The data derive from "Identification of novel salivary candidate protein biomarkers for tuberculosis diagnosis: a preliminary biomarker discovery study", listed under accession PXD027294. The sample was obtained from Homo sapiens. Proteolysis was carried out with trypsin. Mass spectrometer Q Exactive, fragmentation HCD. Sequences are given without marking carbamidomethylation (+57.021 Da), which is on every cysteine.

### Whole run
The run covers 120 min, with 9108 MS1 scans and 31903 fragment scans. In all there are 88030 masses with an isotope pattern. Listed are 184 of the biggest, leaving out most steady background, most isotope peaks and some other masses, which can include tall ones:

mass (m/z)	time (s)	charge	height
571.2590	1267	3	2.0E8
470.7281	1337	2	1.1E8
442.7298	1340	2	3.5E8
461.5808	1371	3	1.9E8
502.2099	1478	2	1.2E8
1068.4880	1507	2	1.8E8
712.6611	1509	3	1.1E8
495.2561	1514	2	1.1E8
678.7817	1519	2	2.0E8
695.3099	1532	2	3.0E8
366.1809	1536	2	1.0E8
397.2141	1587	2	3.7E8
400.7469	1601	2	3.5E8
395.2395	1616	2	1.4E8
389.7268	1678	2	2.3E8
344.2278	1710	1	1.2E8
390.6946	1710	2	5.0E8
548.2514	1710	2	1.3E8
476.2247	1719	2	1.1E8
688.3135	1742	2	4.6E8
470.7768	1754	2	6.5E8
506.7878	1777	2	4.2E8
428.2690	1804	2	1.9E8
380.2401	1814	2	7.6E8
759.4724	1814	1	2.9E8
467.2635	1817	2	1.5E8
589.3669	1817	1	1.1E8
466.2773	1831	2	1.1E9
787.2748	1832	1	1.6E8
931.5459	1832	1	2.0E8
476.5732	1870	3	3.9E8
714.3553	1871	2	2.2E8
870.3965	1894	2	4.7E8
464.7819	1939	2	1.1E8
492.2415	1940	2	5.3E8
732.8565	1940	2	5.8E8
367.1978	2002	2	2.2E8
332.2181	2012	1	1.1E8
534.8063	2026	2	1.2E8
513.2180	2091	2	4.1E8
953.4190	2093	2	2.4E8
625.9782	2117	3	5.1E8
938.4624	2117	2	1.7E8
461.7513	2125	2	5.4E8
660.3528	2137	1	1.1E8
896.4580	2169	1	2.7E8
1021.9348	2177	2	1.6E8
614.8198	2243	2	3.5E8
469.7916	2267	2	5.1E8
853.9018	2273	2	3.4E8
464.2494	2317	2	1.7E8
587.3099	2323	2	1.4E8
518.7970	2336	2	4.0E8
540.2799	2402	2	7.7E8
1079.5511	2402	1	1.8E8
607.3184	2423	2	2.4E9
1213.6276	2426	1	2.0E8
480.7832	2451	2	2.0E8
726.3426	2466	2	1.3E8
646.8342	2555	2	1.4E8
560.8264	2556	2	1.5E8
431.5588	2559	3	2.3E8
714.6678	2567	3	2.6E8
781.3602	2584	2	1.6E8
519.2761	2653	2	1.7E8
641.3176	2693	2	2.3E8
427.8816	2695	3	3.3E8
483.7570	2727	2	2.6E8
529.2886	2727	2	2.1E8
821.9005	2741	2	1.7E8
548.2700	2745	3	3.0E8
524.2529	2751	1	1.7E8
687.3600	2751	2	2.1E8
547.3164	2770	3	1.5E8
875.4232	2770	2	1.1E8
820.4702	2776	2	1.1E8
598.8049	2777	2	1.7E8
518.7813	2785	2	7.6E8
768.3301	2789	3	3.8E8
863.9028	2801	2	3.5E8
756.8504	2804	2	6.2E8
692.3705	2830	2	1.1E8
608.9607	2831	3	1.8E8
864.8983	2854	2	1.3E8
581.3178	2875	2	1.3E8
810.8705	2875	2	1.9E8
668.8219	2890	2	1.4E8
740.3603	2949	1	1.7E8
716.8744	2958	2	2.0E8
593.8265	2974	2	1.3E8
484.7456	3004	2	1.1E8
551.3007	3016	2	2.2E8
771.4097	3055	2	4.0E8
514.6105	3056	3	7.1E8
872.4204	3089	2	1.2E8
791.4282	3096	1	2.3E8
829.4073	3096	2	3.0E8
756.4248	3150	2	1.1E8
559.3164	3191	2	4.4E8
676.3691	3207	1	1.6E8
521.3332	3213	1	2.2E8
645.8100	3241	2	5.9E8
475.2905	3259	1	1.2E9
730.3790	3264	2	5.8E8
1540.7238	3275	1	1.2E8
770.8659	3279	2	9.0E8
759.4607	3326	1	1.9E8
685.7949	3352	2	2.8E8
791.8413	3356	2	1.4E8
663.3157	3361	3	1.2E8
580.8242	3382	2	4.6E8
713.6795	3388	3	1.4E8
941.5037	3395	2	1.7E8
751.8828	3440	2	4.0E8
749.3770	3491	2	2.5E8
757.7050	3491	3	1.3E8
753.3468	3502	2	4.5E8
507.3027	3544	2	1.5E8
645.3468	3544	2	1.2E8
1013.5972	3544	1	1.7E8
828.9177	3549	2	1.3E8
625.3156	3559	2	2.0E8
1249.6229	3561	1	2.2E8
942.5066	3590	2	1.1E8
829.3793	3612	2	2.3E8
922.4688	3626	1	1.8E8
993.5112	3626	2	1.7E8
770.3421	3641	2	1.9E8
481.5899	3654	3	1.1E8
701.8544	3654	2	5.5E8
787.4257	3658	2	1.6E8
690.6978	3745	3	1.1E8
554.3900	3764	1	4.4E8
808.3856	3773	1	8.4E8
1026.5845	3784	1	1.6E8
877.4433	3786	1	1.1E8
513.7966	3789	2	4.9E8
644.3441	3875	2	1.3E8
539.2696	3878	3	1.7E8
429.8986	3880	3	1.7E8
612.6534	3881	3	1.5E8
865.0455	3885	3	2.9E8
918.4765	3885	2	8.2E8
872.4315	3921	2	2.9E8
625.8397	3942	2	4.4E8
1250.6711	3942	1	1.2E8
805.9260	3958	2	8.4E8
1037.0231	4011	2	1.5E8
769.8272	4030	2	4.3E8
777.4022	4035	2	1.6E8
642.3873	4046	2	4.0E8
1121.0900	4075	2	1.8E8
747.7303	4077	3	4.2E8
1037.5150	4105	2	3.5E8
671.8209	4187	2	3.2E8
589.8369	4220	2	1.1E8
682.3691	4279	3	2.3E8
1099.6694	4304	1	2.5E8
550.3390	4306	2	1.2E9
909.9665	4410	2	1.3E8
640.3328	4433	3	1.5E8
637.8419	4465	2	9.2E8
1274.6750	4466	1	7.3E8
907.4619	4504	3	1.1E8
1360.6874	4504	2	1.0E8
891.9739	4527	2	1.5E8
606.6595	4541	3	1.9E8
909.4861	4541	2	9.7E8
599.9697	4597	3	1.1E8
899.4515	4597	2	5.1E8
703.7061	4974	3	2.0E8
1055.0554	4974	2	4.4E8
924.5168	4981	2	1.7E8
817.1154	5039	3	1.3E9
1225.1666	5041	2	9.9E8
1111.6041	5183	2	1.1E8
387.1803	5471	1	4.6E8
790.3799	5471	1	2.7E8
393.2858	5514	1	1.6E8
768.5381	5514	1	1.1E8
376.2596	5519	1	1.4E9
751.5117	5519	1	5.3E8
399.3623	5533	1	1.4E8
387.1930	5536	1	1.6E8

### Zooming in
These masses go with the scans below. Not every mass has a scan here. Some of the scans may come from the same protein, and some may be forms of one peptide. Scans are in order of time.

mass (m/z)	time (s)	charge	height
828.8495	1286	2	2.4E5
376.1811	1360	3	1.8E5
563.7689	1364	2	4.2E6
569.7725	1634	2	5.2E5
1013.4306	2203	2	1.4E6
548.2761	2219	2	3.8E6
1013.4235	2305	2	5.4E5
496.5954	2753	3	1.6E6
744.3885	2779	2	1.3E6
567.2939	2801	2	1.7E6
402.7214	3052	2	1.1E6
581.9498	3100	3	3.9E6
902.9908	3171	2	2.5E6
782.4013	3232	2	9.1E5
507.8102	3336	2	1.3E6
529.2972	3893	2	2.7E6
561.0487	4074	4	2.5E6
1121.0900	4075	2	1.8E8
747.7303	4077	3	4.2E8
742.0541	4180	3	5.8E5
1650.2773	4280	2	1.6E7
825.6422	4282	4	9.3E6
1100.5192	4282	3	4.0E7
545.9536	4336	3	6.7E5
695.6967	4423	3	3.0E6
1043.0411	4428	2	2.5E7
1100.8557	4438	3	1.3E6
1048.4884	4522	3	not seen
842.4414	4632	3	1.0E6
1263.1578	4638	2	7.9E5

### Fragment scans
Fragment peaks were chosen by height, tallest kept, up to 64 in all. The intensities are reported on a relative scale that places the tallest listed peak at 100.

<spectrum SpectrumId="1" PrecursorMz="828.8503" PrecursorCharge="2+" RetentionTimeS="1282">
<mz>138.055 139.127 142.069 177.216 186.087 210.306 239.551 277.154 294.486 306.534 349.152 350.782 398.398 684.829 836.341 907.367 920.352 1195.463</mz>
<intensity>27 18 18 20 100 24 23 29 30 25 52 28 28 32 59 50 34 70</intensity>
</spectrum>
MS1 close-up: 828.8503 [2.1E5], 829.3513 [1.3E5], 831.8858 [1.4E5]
Peak assignments:
- 836.341: y8
- 907.367: y9
- 186.087: b2
- 349.152: b3
- 1195.463: b11
- 277.154: internal YL
Assignment: GQYLCQAGDDSNSNK
Reliability: 0.90
Protein: Polymeric immunoglobulin receptor (PIGR, P01833)

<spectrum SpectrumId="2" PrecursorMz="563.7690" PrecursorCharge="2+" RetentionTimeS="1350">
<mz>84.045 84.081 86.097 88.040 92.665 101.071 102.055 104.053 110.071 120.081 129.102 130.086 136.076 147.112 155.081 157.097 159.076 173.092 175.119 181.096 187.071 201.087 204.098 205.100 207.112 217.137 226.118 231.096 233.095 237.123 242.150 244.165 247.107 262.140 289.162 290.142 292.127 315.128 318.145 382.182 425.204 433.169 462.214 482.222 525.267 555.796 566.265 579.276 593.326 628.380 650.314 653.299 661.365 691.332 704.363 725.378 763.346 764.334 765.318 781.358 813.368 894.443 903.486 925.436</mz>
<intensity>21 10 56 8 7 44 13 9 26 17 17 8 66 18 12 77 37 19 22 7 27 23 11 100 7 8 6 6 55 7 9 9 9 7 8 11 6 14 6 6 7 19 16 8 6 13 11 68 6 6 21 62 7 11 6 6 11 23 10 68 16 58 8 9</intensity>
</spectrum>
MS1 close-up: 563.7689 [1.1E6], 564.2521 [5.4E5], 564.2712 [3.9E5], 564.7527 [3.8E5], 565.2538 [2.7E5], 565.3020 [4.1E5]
Peak assignments:
- 175.119: y1
- 289.162: y2
- 566.265: y4
- 653.299: y5
- 781.358: y6
- 894.443: y7
- 233.095: b2
- 318.145: y5-18^2+
- 763.346: y6-18
- 764.334: y6-17
- 382.182: y6-18^2+
- 205.100: a2
- 242.150: internal IQ
- 84.045: immonium Q-17
- 86.097: immonium L/I
- 101.071: immonium Q
- 104.053: immonium M
- 136.076: immonium Y
Assignment: TMIQSNYNR
Reliability: 0.99
Protein: Transcobalamin-1 (TCN1, P20061)

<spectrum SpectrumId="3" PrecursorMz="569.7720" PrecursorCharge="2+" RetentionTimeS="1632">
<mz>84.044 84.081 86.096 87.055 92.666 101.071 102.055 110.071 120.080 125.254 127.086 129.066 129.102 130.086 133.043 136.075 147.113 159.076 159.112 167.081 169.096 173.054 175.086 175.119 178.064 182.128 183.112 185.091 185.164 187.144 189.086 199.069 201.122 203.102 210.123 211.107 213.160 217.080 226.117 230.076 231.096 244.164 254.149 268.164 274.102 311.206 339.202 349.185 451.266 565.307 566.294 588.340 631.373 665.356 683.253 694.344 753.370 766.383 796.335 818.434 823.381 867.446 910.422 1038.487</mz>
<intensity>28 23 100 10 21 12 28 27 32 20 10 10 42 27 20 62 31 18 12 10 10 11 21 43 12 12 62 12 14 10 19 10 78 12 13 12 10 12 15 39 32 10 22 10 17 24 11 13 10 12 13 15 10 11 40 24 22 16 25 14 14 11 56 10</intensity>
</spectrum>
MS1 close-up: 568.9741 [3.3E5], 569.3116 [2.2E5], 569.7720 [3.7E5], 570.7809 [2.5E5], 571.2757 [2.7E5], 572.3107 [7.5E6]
Peak assignments:
- 175.119: y1
- 451.266: y3
- 565.307: y4
- 694.344: y5
- 823.381: y6
- 910.422: y7
- 211.107: b2-18
- 102.055: a1
- 201.122: a2
- 84.044: immonium E-18
- 86.096: immonium L/I
- 87.055: immonium N
- 136.075: immonium Y
Assignment: EVSEENYIR
Reliability: 0.99
Protein: Transcobalamin-1 (TCN1, P20061)

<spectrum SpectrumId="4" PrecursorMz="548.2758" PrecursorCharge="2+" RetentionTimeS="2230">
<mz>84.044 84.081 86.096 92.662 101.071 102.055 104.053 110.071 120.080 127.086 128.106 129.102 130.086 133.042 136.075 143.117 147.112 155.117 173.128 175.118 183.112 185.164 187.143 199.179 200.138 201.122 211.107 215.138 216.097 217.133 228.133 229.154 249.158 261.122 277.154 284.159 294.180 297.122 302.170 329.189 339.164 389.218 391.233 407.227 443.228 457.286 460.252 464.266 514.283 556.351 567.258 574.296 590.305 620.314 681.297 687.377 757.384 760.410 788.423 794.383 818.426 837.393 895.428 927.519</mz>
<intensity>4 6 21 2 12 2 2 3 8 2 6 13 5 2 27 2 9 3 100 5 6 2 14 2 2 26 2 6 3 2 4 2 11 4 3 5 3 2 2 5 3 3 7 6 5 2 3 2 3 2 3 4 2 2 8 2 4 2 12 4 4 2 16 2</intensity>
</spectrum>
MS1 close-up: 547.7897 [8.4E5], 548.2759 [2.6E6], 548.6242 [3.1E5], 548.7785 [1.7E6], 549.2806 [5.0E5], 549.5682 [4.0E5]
Peak assignments:
- 147.112: y1
- 294.180: y2
- 407.227: y3
- 567.258: y4
- 681.297: y5
- 794.383: y6
- 895.428: y7
- 201.122: b2
- 302.170: b3
- 129.102: y1-18
- 130.086: y1-17
- 277.154: y2-17
- 389.218: y3-18
- 183.112: b2-18
- 284.159: b3-18
- 173.128: a2
- 187.143: internal TI-28
- 200.138: internal IN-28
- 215.138: internal TI
- 228.133: internal IN
- 261.122: internal P[Oxidation]F
- 84.081: immonium K-17
- 86.096: immonium L/I
- 120.080: immonium F
- 133.042: immonium C(cam)
Assignment: TVTINCP[Oxidation]FK
Reliability: 0.90
Protein: Polymeric immunoglobulin receptor (PIGR, P01833)

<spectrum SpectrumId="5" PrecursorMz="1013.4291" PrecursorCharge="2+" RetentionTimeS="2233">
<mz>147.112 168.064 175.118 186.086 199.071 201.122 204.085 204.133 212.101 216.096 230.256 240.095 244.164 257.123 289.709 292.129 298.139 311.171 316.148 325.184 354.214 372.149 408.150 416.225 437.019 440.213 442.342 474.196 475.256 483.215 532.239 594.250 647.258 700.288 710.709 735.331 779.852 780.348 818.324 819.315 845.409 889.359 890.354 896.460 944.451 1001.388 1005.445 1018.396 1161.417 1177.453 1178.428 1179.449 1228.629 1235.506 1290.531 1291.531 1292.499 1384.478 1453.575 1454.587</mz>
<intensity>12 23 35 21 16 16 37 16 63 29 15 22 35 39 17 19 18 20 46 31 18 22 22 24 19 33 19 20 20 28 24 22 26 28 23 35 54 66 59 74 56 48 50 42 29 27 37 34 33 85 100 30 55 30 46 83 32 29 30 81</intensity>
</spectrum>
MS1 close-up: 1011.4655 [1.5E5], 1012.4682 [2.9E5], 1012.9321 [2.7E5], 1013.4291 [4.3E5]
Peak assignments:
- 147.112: y1
- 532.239: y5
- 647.258: y6
- 819.315: y8
- 890.354: y9
- 1018.396: y10
- 1178.428: y11
- 1291.531: y12
- 1454.587: y13
- 201.122: b2
- 316.148: b3
- 735.331: b7
- 1001.388: y10-17
- 1161.417: y11-17
- 298.139: b3-18
- 257.123: internal AGQ
- 372.149: internal DAGQ
Assignment: LSDAGQYLCQAGDDSN[Ammonia-loss]SNK
Reliability: 0.35
Other possibilities: LSDAGQYLCQAGDDSNSN[Ammonia-loss]K, 0.35; none of these, 0.30
Protein: Polymeric immunoglobulin receptor (PIGR, P01833), if the peptide is right

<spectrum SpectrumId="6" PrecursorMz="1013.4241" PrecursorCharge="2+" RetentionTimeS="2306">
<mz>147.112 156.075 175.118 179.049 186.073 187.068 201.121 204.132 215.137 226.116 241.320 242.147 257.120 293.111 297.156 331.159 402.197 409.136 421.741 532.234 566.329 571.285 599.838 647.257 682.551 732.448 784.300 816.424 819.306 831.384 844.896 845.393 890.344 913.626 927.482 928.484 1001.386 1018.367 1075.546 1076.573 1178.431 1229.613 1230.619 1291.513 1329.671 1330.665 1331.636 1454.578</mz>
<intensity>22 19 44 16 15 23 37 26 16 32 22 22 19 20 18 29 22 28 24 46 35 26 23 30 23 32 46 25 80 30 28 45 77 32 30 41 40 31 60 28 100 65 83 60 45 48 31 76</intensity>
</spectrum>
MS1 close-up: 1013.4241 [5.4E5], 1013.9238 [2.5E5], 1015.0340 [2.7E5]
Peak assignments:
- 147.112: y1
- 331.159: y3
- 532.234: y5
- 647.257: y6
- 819.306: y8
- 890.344: y9
- 1178.431: y11
- 1291.513: y12
- 1454.578: y13
- 201.121: b2
- 226.116: y2-18
- 831.384: b8-17
- 257.120: internal AGQ
Assignment: LSDAGQYLCQAGDDSNSN[Ammonia-loss]K
Reliability: 0.60
Other possibilities: LSDAGQYLCQAGDDSN[Ammonia-loss]SNK, 0.10; none of these, 0.30
Protein: Polymeric immunoglobulin receptor (PIGR, P01833), if the peptide is right

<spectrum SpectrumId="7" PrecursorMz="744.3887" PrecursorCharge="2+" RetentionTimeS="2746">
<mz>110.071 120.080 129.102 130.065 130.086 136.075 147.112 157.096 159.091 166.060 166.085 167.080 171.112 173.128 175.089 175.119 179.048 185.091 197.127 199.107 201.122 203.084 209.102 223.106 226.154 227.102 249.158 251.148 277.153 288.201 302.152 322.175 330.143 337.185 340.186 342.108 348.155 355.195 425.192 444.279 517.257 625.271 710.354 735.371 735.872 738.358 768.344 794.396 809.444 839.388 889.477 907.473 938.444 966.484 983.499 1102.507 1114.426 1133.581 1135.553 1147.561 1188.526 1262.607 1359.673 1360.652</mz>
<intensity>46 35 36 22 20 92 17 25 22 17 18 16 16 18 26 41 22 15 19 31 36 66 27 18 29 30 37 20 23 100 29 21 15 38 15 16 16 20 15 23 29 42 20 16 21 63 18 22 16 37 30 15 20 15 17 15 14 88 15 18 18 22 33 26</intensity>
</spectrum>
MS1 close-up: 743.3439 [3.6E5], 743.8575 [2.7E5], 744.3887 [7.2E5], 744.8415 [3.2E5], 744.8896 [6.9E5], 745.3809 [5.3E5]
Peak assignments:
- 175.119: y1
- 288.201: y2
- 794.396: y6
- 907.473: y7
- 1133.581: y9
- 1262.607: y10
- 1359.673: y11
- 226.154: b2
- 355.195: b3
- 889.477: y7-18
- 337.185: b3-18
- 735.371: parent-18^2+
- 735.872: parent-17^2+
- 322.175: internal PEL-18
- 340.186: internal PEL
- 136.075: immonium Y
Assignment: KPEPELVYEDLR
Reliability: 0.99
Protein: Polymeric immunoglobulin receptor (PIGR, P01833)

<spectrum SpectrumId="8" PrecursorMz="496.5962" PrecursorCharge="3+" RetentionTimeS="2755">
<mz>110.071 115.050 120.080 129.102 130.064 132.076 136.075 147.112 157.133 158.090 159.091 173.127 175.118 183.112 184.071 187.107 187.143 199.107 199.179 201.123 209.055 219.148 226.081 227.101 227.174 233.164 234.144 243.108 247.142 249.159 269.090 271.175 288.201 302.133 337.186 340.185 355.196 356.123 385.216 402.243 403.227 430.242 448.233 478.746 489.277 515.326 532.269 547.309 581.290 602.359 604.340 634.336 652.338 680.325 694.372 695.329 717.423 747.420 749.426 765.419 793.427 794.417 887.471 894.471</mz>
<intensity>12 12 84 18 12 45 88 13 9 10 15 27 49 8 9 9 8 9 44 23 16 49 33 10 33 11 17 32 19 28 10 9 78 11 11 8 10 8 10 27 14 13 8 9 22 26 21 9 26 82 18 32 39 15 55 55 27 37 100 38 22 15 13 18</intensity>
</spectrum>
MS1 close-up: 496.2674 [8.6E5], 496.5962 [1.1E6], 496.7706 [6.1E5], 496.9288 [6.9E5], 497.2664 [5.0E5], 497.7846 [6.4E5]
Same neutral mass as scan 7, at another charge and at about the same time. The peaks in common include that scan's b3, y1 and y2.
Peak assignments:
- 175.118: y1
- 288.201: y2
- 403.227: y3
- 532.269: y4
- 695.329: y5
- 355.196: b3
- 581.290: b5
- 694.372: b6
- 158.090: y1-17
- 271.175: y2-17
- 385.216: y3-18
- 337.186: b3-18
- 340.185: internal PEL
- 136.075: immonium Y
Assignment: KPEPELVYEDLR
Reliability: 0.99
Protein: Polymeric immunoglobulin receptor (PIGR, P01833)

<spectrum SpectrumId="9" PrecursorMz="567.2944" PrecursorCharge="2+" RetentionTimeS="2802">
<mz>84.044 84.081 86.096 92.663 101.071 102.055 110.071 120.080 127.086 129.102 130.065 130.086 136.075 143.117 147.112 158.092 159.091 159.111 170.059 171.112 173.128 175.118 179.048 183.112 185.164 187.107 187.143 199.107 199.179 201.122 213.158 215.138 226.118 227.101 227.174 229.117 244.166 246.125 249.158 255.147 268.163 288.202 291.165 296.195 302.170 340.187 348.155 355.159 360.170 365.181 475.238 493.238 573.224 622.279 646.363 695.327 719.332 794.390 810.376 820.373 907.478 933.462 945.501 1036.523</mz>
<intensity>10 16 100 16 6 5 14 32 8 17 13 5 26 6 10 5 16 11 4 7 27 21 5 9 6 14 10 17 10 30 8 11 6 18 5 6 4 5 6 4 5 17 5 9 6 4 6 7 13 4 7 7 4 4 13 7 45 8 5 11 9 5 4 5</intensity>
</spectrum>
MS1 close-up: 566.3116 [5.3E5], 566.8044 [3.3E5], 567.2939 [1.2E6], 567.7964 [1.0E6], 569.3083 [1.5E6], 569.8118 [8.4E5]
Relative to scan 7, the neutral mass is about 354.19 Da lighter. Shared peaks include that scan's y1, y2, y6 and y7.
Peak assignments:
- 175.118: y1
- 288.202: y2
- 695.327: y5
- 794.390: y6
- 907.478: y7
- 1036.523: y8
- 227.101: b2
- 340.187: b3
- 158.092: y1-17
- 199.107: a2
- 84.044: immonium E-18
- 86.096: immonium L/I
- 102.055: immonium E
- 136.075: immonium Y
Assignment: PELVYEDLR
Reliability: 0.99
Protein: Polymeric immunoglobulin receptor (PIGR, P01833)

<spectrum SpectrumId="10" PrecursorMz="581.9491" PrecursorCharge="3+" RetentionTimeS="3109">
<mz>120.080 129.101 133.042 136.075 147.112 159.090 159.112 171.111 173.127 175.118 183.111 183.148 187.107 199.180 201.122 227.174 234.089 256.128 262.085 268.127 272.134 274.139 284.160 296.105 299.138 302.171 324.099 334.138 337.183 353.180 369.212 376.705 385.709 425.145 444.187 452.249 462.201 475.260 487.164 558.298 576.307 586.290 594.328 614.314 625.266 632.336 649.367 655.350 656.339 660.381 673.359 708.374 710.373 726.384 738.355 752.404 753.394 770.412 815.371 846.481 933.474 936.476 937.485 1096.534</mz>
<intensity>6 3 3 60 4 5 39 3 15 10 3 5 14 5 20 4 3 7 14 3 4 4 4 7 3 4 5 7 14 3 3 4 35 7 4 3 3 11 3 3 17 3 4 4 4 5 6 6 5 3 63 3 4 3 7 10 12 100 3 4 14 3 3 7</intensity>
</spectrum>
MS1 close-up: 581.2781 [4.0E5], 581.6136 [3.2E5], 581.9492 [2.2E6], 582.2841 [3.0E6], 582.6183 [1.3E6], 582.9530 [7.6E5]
Peak assignments:
- 175.118: y1
- 475.260: y4
- 576.307: y5
- 673.359: y6
- 337.183: y6^2+
- 770.412: y7
- 385.709: y7^2+
- 933.474: y8
- 1096.534: y9
- 187.107: b2
- 274.139: b3
- 272.134: y2-17
- 558.298: y5-18
- 655.350: y6-18
- 656.339: y6-17
- 752.404: y7-18
- 376.705: y7-18^2+
- 256.128: b3-18
- 369.212: b4-18
- 159.112: a2
- 173.127: internal SI-28
- 183.111: internal SI-18
- 201.122: internal SI
- 234.089: internal TC-28
- 262.085: internal TC
- 284.160: internal SIT-18
- 296.105: internal CY-28
- 302.171: internal SIT
- 324.099: internal CY
- 425.145: internal TCY
- 462.201: internal SITC
- 487.164: internal CYY
- 133.042: immonium C(cam)
- 136.075: immonium Y
Assignment: SVSITCYYPPTSVNR
Reliability: 0.99
Protein: Polymeric immunoglobulin receptor (PIGR, P01833)

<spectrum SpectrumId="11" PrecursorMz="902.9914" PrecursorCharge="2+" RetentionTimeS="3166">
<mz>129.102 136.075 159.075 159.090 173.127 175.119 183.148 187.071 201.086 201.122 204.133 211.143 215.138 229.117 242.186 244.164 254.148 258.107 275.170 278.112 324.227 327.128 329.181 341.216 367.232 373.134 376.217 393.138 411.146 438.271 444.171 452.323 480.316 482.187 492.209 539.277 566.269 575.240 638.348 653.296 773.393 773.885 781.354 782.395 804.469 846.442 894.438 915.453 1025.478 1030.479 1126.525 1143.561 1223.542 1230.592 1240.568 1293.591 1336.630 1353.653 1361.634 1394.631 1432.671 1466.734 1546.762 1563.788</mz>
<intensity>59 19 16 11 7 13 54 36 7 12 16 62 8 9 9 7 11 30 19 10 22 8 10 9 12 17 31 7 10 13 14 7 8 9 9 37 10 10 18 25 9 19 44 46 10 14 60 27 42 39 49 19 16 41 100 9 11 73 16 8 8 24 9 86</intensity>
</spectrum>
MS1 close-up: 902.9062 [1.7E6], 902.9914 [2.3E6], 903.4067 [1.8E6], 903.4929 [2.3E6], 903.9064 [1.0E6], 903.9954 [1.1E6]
Compared with scan 2, the neutral mass is about 678.44 Da heavier. Shared peaks include that scan's y1, y4, y5, y6 and y7.
Peak assignments:
- 175.119: y1
- 566.269: y4
- 653.296: y5
- 781.354: y6
- 894.438: y7
- 1025.478: y8
- 1126.525: y9
- 1240.568: y10
- 1353.653: y11
- 1466.734: y12
- 1563.788: y13
- 782.395: y13^2+
- 846.442: y14^2+
- 242.186: b2
- 452.323: b4
- 1223.542: y10-17
- 1336.630: y11-17
- 1546.762: y13-17
- 773.393: y13-18^2+
- 773.885: y13-17^2+
- 183.148: internal PL-28
- 211.143: internal PL
- 278.112: internal NY
- 324.227: internal PLL
- 329.181: internal LNT
- 341.216: internal LLN
- 438.271: internal PLLN
- 136.075: immonium Y
Assignment: LKPLLNTMIQSNYNR
Reliability: 0.99
Protein: Transcobalamin-1 (TCN1, P20061)
Likely interfering peptide: GEADAMSLDGGYVYTAGK, 2+, precursor 902.90. Ions: b2 187.071, y2 204.133, b3 258.107, y3 275.170, b4 373.134, y4 376.217, b5 444.171, y5 539.277, y6 638.348, y9 915.453, y10 1030.479, y11 1143.561, y12 1230.592, y13 1361.634, y14 1432.671

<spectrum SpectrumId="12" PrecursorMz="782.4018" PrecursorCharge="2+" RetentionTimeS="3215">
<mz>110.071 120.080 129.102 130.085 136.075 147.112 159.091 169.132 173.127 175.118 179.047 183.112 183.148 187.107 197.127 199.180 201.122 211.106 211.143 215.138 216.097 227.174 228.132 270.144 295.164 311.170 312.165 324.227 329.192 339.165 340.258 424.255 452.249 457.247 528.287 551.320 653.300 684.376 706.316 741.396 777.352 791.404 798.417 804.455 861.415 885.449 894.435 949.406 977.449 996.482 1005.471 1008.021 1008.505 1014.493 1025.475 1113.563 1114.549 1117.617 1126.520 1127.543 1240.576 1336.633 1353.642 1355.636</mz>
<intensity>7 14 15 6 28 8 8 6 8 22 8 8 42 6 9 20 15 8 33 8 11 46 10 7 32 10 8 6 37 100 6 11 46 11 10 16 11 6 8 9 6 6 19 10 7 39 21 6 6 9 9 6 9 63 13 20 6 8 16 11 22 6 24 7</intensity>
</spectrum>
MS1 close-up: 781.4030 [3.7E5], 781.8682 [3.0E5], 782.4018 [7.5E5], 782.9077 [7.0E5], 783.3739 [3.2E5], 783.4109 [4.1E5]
Against scan 11, this peptide measures about 241.18 Da lighter. The peaks in common include scan 11's y1, y5, y7, y8, y9, y10 and y11. Moved by the same mass: scan 11's b4 to 211.143 (b2 here).
Peak assignments:
- 175.118: y1
- 653.300: y5
- 894.435: y7
- 1025.475: y8
- 1126.520: y9
- 1240.576: y10
- 1353.642: y11
- 211.143: b2
- 324.227: b3
- 1336.633: y11-17
- 183.148: a2
- 136.075: immonium Y
Assignment: PLLNTMIQSNYNR
Reliability: 0.99
Protein: Transcobalamin-1 (TCN1, P20061)

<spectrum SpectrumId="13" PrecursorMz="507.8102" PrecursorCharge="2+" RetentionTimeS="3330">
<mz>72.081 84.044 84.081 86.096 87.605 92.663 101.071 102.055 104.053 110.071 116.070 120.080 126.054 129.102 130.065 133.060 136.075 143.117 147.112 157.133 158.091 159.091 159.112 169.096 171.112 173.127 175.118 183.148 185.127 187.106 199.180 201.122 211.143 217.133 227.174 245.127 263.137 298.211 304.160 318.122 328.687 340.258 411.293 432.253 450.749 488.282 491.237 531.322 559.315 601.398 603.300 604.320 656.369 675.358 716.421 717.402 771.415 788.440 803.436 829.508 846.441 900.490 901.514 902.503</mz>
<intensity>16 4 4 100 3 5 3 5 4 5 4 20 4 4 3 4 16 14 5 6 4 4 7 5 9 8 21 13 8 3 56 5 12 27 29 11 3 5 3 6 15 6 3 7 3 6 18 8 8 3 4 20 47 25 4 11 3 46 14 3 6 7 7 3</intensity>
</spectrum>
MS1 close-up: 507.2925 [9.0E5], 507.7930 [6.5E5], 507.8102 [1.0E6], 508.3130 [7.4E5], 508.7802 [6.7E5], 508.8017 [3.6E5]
Peak assignments:
- 175.118: y1
- 491.237: y4
- 604.320: y5
- 675.358: y6
- 788.440: y7
- 227.174: b2
- 340.258: b3
- 411.293: b4
- 158.091: y1-17
- 318.122: y2-17
- 771.415: y7-17
- 199.180: a2
- 143.117: internal LG-28
- 157.133: internal LA-28
- 171.112: internal LG
- 185.127: internal LA
- 298.211: internal ILA
- 72.081: immonium V
- 86.096: immonium L/I
Assignment: IILALGVCR
Reliability: 0.99
Protein: Transcobalamin-1 (TCN1, P20061)

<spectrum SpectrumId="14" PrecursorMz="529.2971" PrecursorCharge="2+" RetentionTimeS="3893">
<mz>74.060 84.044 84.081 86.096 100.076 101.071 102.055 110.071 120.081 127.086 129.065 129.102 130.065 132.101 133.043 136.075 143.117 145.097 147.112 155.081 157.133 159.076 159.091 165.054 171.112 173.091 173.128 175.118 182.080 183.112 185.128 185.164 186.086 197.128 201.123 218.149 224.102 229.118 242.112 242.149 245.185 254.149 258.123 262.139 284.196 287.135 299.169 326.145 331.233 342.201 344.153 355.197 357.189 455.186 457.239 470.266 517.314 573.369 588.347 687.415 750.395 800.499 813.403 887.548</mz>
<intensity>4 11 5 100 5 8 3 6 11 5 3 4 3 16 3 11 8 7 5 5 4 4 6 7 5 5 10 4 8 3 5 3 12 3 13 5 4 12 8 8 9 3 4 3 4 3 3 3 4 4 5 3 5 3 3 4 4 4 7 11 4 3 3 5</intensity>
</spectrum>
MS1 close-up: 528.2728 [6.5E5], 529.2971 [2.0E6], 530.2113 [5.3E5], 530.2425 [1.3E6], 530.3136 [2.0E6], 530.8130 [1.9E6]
Peak assignments:
- 132.101: y1
- 245.185: y2
- 229.118: b2
- 342.201: b3
- 813.403: b8
- 201.123: a2
- 287.135: internal QGT
- 299.169: internal IQG
- 344.153: internal QGTG
- 74.060: immonium T
- 84.044: immonium Q-17
- 86.096: immonium L/I
- 101.071: immonium Q
Assignment: LDIQGTGQLL
Reliability: 0.65
Other possibilities: none of these, 0.35
Protein: Polymeric immunoglobulin receptor (PIGR, P01833), if the peptide is right

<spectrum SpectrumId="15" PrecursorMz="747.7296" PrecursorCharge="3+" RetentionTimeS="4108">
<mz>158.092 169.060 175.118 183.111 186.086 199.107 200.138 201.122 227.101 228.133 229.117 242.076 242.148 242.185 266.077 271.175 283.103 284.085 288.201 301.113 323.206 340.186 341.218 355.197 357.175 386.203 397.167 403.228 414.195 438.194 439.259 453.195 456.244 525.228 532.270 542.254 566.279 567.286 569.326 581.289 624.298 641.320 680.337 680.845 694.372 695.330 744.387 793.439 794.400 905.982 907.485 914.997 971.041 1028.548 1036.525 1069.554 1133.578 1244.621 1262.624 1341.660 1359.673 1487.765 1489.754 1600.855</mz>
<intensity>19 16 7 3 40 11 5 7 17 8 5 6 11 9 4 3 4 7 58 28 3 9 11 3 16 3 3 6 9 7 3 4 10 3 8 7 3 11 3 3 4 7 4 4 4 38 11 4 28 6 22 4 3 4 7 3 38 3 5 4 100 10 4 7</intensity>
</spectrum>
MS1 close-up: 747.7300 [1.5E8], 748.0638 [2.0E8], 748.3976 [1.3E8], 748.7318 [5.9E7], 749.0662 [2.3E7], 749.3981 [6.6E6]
Compared with scan 8, the neutral mass is about 753.40 Da heavier. Recurring here: that scan's y1, y2, y3, y4 and y5.
Peak assignments:
- 175.118: y1
- 288.201: y2
- 403.228: y3
- 532.270: y4
- 695.330: y5
- 794.400: y6
- 907.485: y7
- 1036.525: y8
- 1133.578: y9
- 1262.624: y10
- 1359.673: y11
- 680.337: y11^2+
- 1487.765: y12
- 744.387: y12^2+
- 1600.855: y13
- 971.041: y16^2+
- 1028.548: y17^2+
- 186.086: b2
- 301.113: b3
- 414.195: b4
- 542.254: b5
- 641.320: b6
- 271.175: y2-17
- 386.203: y3-17
- 1341.660: y11-18
- 905.982: y15-17^2+
- 169.060: b2-17
- 283.103: b3-18
- 284.085: b3-17
- 397.167: b4-17
- 525.228: b5-17
- 624.298: b6-17
- 158.092: a2
- 199.107: internal PE-28
- 200.138: internal QV-28
- 201.122: internal DL-28
- 227.101: internal PE
- 228.133: internal QV
- 229.117: internal DL
- 242.148: internal LQ
- 242.185: internal LK
- 340.186: internal PEL
- 341.218: internal LQV
- 355.197: internal KPE
- 357.175: internal DLQ
- 453.195: internal PEPE
- 456.244: internal DLQV
- 566.279: internal PEPEL
- 680.845: y11^2+ 13C
Assignment: NADLQVLKPEPELVYEDLR
Reliability: 0.99
Protein: Polymeric immunoglobulin receptor (PIGR, P01833)

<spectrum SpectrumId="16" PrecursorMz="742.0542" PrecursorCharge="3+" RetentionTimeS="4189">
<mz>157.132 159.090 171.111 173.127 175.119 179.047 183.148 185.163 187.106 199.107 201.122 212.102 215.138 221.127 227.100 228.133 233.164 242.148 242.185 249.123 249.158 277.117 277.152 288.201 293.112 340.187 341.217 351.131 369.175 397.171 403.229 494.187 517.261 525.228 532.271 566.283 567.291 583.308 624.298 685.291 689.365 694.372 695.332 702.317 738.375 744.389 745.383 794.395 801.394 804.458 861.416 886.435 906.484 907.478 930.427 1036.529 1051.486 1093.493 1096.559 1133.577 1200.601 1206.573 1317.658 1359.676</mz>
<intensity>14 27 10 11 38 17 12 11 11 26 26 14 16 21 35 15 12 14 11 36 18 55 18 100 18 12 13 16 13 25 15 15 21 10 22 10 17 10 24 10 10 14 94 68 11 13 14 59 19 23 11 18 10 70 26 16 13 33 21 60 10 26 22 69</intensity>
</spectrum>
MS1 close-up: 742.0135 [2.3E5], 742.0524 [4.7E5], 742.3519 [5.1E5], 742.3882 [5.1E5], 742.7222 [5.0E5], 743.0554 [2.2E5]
Compared with scan 15, this peptide measures about 17.03 Da lighter. Recurring here: that scan's y4, y5, y6, y7, y8, y9, y11 and y12^2+. Shifted by that mass: that scan's b4 to 397.171, b5 to 525.228, b6 to 624.298.
Peak assignments:
- 175.119: y1
- 288.201: y2
- 403.229: y3
- 532.271: y4
- 695.332: y5
- 794.395: y6
- 907.478: y7
- 1036.529: y8
- 1133.577: y9
- 567.291: y9^2+
- 1359.676: y11
- 744.389: y12^2+
- 397.171: b4
- 525.228: b5
- 624.298: b6
- 1317.658: b12
- 369.175: a4
- 199.107: internal PE-28
- 227.100: internal PE
- 228.133: internal QV
- 242.148: internal LQ
- 242.185: internal LK
- 293.112: internal YE
- 340.187: internal PEL
- 341.217: internal LQV
- 566.283: internal PEPEL
Assignment: N[Ammonia-loss]ADLQVLKPEPELVYEDLR
Reliability: 0.65
Other possibilities: NADLQ[Ammonia-loss]VLKPEPELVYEDLR, 0.05; none of these, 0.30
Protein: Polymeric immunoglobulin receptor (PIGR, P01833), if the peptide is right

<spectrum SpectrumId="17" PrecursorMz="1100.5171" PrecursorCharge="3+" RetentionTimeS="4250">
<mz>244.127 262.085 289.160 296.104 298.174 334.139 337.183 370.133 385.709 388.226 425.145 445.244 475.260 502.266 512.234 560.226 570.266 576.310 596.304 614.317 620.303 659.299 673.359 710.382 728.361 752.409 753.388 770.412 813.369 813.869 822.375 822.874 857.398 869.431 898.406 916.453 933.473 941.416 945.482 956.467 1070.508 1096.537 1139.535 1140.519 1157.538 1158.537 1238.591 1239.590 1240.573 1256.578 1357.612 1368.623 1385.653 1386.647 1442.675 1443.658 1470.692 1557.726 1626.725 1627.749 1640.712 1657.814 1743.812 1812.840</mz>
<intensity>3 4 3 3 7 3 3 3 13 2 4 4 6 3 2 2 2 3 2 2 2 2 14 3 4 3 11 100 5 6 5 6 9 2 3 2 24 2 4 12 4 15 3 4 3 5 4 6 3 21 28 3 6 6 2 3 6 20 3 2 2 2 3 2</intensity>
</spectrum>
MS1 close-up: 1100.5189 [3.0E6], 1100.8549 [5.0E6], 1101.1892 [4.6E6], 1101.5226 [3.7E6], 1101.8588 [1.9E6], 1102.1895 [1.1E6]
Compared with scan 10, the neutral mass is about 1555.70 Da heavier. Recurring here: that scan's y4, y5, y6, y6^2+, y7, y7^2+, y8 and y9.
Peak assignments:
- 289.160: y2
- 388.226: y3
- 475.260: y4
- 576.310: y5
- 673.359: y6
- 337.183: y6^2+
- 770.412: y7
- 385.709: y7^2+
- 933.473: y8
- 1096.537: y9
- 1256.578: y10
- 1357.612: y11
- 1470.692: y12
- 1557.726: y13
- 1743.812: y15
- 298.174: b3
- 445.244: b4
- 502.266: b5
- 728.361: b7
- 857.398: b8
- 956.467: b9
- 1070.508: b10
- 1157.538: b11
- 1385.653: b13
- 1442.675: b14
- 753.388: y7-17
- 916.453: y8-17
- 1139.535: b11-18
- 1140.519: b11-17
- 1238.591: b12-18
- 1239.590: b12-17
- 1368.623: b13-17
- 1626.725: b16-17
- 262.085: internal TC
- 425.145: internal TCY
- 596.304: internal PPTSVN
- 1158.537: b11 13C
- 1386.647: b13 13C
Assignment: SPIFGPEEVNSVEGNSVSITCYYPPTSVNR
Reliability: 0.99
Protein: Polymeric immunoglobulin receptor (PIGR, P01833)

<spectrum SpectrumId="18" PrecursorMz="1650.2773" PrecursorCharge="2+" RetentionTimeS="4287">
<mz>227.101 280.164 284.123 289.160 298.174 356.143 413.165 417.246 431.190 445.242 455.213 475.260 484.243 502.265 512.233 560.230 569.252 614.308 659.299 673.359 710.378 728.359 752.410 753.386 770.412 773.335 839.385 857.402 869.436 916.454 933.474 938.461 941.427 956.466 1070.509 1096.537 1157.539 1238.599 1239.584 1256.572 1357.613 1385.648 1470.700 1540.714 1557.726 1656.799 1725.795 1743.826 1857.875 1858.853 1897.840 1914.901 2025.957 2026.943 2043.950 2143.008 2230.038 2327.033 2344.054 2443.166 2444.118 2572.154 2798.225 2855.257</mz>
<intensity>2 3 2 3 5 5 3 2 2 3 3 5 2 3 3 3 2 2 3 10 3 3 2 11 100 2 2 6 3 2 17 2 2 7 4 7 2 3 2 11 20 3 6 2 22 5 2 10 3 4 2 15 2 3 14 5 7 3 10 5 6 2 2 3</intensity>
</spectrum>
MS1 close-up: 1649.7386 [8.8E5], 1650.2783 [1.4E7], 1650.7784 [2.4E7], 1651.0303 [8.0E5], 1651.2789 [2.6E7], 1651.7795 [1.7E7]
Same neutral mass as scan 17, in a different charge state. Recurring here: that scan's y7, y8, y9, y10, y11, y12, y13 and y15.
Peak assignments:
- 289.160: y2
- 475.260: y4
- 673.359: y6
- 770.412: y7
- 933.474: y8
- 1096.537: y9
- 1256.572: y10
- 1357.613: y11
- 1470.700: y12
- 1557.726: y13
- 1656.799: y14
- 1743.826: y15
- 1857.875: y16
- 1914.901: y17
- 2143.008: y19
- 2230.038: y20
- 2344.054: y21
- 2443.166: y22
- 298.174: b3
- 445.242: b4
- 502.265: b5
- 728.359: b7
- 857.402: b8
- 956.466: b9
- 1070.509: b10
- 1157.539: b11
- 1385.648: b13
- 752.410: y7-18
- 753.386: y7-17
- 916.454: y8-17
- 1540.714: y13-17
- 2327.033: y21-17
- 280.164: b3-18
- 839.385: b8-18
- 938.461: b9-18
- 1238.599: b12-18
- 1239.584: b12-17
- 1725.795: b17-17
- 2025.957: b20-18
- 2026.943: b20-17
- 417.246: a4
- 227.101: internal PE
- 284.123: internal GPE
- 356.143: internal PEE
- 413.165: internal GPEE
- 431.190: internal FGPE
- 455.213: internal PEEV
- 569.252: internal PEEVN
Assignment: SPIFGPEEVNSVEGNSVSITCYYPPTSVNR
Reliability: 0.99
Protein: Polymeric immunoglobulin receptor (PIGR, P01833)

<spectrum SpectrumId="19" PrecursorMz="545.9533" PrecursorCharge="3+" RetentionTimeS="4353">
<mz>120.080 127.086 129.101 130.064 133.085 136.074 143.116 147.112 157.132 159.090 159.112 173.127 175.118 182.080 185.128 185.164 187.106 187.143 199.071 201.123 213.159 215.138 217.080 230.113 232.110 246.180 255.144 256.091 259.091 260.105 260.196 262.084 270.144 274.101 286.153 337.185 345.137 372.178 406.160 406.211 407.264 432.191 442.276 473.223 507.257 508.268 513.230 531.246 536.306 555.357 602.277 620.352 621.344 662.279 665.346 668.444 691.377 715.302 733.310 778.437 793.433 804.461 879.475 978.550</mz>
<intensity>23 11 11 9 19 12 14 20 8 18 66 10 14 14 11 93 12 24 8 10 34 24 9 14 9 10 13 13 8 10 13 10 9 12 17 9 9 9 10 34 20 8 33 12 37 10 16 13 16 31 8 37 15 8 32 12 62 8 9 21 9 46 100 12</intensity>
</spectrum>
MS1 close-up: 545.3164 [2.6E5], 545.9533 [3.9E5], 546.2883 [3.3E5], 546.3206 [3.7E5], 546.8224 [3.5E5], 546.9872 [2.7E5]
Peak assignments:
- 147.112: y1
- 246.180: y2
- 406.211: y3
- 507.257: y4
- 691.377: y6
- 804.461: y7
- 187.106: b2
- 662.279: b7
- 733.310: b8
- 129.101: y1-18
- 337.185: y6-18^2+
- 513.230: b6-18
- 715.302: b8-18
- 159.112: a2
- 230.113: internal TGA
- 256.091: internal DTG-18
- 260.105: internal GAM
- 274.101: internal DTG
- 345.137: internal DTGA
Assignment: SVDTGAMAVLALTCVK
Reliability: 0.99
Protein: Transcobalamin-1 (TCN1, P20061)

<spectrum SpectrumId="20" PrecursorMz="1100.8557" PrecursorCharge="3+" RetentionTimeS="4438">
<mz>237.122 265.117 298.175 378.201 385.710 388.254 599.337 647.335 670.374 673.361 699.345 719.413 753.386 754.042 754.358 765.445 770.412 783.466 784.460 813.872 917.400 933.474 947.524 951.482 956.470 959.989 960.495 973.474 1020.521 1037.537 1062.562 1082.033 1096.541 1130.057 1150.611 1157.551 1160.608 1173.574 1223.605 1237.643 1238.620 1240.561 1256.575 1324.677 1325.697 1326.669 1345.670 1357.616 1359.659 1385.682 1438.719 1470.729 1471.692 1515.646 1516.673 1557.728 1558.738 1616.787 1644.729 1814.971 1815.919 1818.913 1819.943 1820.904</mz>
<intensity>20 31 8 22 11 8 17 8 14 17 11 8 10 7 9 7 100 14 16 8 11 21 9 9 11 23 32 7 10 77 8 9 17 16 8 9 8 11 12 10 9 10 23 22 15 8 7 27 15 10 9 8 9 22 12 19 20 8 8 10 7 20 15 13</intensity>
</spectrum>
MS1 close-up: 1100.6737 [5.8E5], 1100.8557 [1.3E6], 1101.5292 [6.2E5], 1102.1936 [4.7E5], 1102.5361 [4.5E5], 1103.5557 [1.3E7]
Peak assignments:
- 673.361: y6
- 770.412: y7
- 385.710: y7^2+
- 933.474: y8
- 1096.541: y9
- 1256.575: y10
- 1357.616: y11
- 1557.728: y13
- 298.175: b3
- 956.470: b9
- 1157.551: b11
- 753.386: y7-17
- 1558.738: y13 13C
Assignment: SPIFGPEEVNSVEGNSVSITCYYPPTSVNR at M+1
Reliability: 0.75
Other possibilities: SPIFGPEEVNSVEGN[Deamidated]SVSITCYYPPTSVNR, 0.10; none of these, 0.15
Protein: Polymeric immunoglobulin receptor (PIGR, P01833)

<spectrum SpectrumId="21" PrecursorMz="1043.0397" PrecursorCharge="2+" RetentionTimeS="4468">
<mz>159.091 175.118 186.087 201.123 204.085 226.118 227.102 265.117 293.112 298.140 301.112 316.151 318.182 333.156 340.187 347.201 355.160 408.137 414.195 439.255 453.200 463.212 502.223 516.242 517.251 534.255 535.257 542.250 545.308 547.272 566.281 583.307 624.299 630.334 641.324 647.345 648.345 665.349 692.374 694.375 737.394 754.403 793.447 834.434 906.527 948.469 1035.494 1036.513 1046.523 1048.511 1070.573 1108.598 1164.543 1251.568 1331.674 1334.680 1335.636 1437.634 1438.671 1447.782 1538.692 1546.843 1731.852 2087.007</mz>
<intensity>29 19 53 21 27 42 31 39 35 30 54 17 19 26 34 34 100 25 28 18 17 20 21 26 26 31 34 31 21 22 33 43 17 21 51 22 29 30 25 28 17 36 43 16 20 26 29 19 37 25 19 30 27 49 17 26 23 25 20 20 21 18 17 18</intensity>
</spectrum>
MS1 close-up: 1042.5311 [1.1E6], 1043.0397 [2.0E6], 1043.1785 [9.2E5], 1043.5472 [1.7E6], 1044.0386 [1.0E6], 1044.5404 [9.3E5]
Against scan 15, the neutral mass is about 156.10 Da lighter. The peaks in common include that scan's b2, b3, b4, b5 and b6. Moved by the same mass: scan 15's y12 to 1331.674 (y11 here).
Peak assignments:
- 1331.674: y11
- 186.087: b2
- 301.112: b3
- 414.195: b4
- 542.250: b5
- 641.324: b6
- 754.403: b7
- 1108.598: b10
- 1334.680: b12
- 1447.782: b13
- 1546.843: b14
- 624.299: b6-17
- 737.394: b7-17
- 340.187: internal PEL
- 408.137: internal YED
- 439.255: internal PELV
- 453.200: internal PEPE
- 566.281: internal PEPEL
- 665.349: internal PEPELV
Assignment: NADLQVLKPEPELVYEDL
Reliability: 0.99
Protein: Polymeric immunoglobulin receptor (PIGR, P01833)

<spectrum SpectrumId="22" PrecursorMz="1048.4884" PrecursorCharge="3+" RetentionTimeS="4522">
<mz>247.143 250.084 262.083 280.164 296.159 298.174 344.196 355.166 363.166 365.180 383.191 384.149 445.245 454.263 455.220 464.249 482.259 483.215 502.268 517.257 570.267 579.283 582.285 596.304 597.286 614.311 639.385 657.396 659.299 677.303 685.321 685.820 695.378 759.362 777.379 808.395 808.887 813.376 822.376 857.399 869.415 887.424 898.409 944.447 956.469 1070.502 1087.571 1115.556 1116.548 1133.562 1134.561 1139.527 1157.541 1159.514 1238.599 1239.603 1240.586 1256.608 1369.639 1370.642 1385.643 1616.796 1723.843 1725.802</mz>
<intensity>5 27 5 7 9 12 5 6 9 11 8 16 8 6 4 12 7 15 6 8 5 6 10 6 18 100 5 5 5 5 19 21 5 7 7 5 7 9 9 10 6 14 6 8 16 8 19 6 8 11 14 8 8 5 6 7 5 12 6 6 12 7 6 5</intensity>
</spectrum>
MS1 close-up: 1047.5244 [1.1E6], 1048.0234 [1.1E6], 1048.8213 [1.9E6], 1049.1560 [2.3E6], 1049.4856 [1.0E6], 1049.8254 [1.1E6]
Compared with scan 17, the neutral mass is about 156.09 Da lighter. The peaks in common include scan 17's b3, b4, b5, b8, b9, b10, b11 and b13. Shifted by that mass: scan 17's y7 to 614.311 (y6 here), y8 to 777.379 (y7 here).
Peak assignments:
- 517.257: y5
- 614.311: y6
- 777.379: y7
- 298.174: b3
- 445.245: b4
- 502.268: b5
- 857.399: b8
- 956.469: b9
- 1070.502: b10
- 1157.541: b11
- 1256.608: b12
- 1385.643: b13
- 596.304: y6-18
- 597.286: y6-17
- 759.362: y7-18
- 280.164: b3-18
- 1139.527: b11-18
- 1238.599: b12-18
- 1239.603: b12-17
- 1725.802: b17-17
- 262.083: internal TC
- 296.159: internal PPT
- 383.191: internal PPTS
- 482.259: internal PPTSV
Assignment: SPIFGPEEVNSVEGNSVSITCYYPPTSVN
Reliability: 0.90
Protein: Polymeric immunoglobulin receptor (PIGR, P01833)

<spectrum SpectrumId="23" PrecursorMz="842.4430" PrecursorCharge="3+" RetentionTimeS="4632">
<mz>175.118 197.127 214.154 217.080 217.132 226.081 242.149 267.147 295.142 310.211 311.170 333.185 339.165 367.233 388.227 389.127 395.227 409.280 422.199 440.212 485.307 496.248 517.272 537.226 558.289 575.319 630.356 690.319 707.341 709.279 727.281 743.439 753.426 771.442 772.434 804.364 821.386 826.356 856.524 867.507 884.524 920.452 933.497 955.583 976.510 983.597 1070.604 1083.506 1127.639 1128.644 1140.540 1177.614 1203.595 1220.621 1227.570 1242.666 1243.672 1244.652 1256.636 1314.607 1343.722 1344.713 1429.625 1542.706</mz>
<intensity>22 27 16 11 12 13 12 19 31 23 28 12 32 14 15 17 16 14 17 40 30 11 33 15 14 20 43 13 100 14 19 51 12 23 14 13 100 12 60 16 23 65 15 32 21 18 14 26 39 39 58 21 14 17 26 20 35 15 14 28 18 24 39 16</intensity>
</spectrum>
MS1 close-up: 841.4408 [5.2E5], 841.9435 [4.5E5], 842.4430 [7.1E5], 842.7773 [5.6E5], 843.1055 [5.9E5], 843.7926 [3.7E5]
Peak assignments:
- 175.118: y1
- 333.185: y3
- 496.248: y4
- 707.341: y6
- 821.386: y7
- 920.452: y8
- 1083.506: y9
- 1140.540: y10
- 1227.570: y11
- 1314.607: y12
- 1429.625: y13
- 1542.706: y14
- 242.149: b2
- 575.319: b5
- 771.442: b7
- 884.524: b8
- 983.597: b9
- 690.319: y6-17
- 804.364: y7-17
- 395.227: b4-17
- 558.289: b5-17
- 753.426: b7-18
- 867.507: b8-17
- 214.154: a2
- 743.439: a7
- 856.524: a8
- 197.127: internal PV
- 310.211: internal PVL
- 311.170: internal VNP
- 409.280: internal PVLV
Assignment: QIGLYPVLVIDSSGYVNPNYTGR
Reliability: 0.99
Protein: Polymeric immunoglobulin receptor (PIGR, P01833)

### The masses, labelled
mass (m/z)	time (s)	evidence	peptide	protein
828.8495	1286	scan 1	GQYLCQAGDDSNSNK	PIGR
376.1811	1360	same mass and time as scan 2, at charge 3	TMIQSNYNR	TCN1
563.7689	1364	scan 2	TMIQSNYNR	TCN1
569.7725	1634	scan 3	EVSEENYIR	TCN1
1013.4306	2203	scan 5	LSDAGQYLCQAGDDSN[Ammonia-loss]SNK (only a guess)	PIGR, if the peptide is right
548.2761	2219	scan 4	TVTINCP[Oxidation]FK	PIGR
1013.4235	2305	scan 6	LSDAGQYLCQAGDDSNSN[Ammonia-loss]K (uncertain)	PIGR, if the peptide is right
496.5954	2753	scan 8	KPEPELVYEDLR	PIGR
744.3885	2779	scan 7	KPEPELVYEDLR	PIGR
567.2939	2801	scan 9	PELVYEDLR	PIGR
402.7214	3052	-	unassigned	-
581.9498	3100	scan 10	SVSITCYYPPTSVNR	PIGR
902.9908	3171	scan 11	LKPLLNTMIQSNYNR	TCN1
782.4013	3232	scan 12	PLLNTMIQSNYNR	TCN1
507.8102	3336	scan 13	IILALGVCR	TCN1
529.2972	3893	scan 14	LDIQGTGQLL (uncertain)	PIGR, if the peptide is right
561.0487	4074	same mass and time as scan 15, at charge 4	NADLQVLKPEPELVYEDLR	PIGR
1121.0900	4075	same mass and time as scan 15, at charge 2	NADLQVLKPEPELVYEDLR	PIGR
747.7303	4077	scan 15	NADLQVLKPEPELVYEDLR	PIGR
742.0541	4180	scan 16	N[Ammonia-loss]ADLQVLKPEPELVYEDLR (uncertain)	PIGR, if the peptide is right
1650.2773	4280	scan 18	SPIFGPEEVNSVEGNSVSITCYYPPTSVNR	PIGR
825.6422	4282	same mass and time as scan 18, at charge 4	SPIFGPEEVNSVEGNSVSITCYYPPTSVNR	PIGR
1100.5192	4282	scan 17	SPIFGPEEVNSVEGNSVSITCYYPPTSVNR	PIGR
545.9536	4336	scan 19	SVDTGAMAVLALTCVK	TCN1
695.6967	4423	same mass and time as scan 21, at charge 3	NADLQVLKPEPELVYEDL	PIGR
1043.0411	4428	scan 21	NADLQVLKPEPELVYEDL	PIGR
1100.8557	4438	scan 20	SPIFGPEEVNSVEGNSVSITCYYPPTSVNR at M+1 (uncertain)	PIGR
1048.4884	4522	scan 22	SPIFGPEEVNSVEGNSVSITCYYPPTSVN	PIGR
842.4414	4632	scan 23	QIGLYPVLVIDSSGYVNPNYTGR	PIGR
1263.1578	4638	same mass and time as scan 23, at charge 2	QIGLYPVLVIDSSGYVNPNYTGR	PIGR

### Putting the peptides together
- Scans 1, 4, 7, 8, 9, 10, 15, 17, 18, 20, 21, 22 and 23: 10 peptides of Polymeric immunoglobulin receptor (PIGR, P01833). These scans cover residues 20-49, 147-155, 168-190, 216-230 and 232-250 of its 764 residues. Scans 5, 6, 14 and 16 may belong here too.
- Scans 2, 3, 11, 12, 13 and 19: 6 peptides of Transcobalamin-1 (TCN1, P20061). These scans cover residues 27-50, 98-106 and 184-199 of its 433 residues.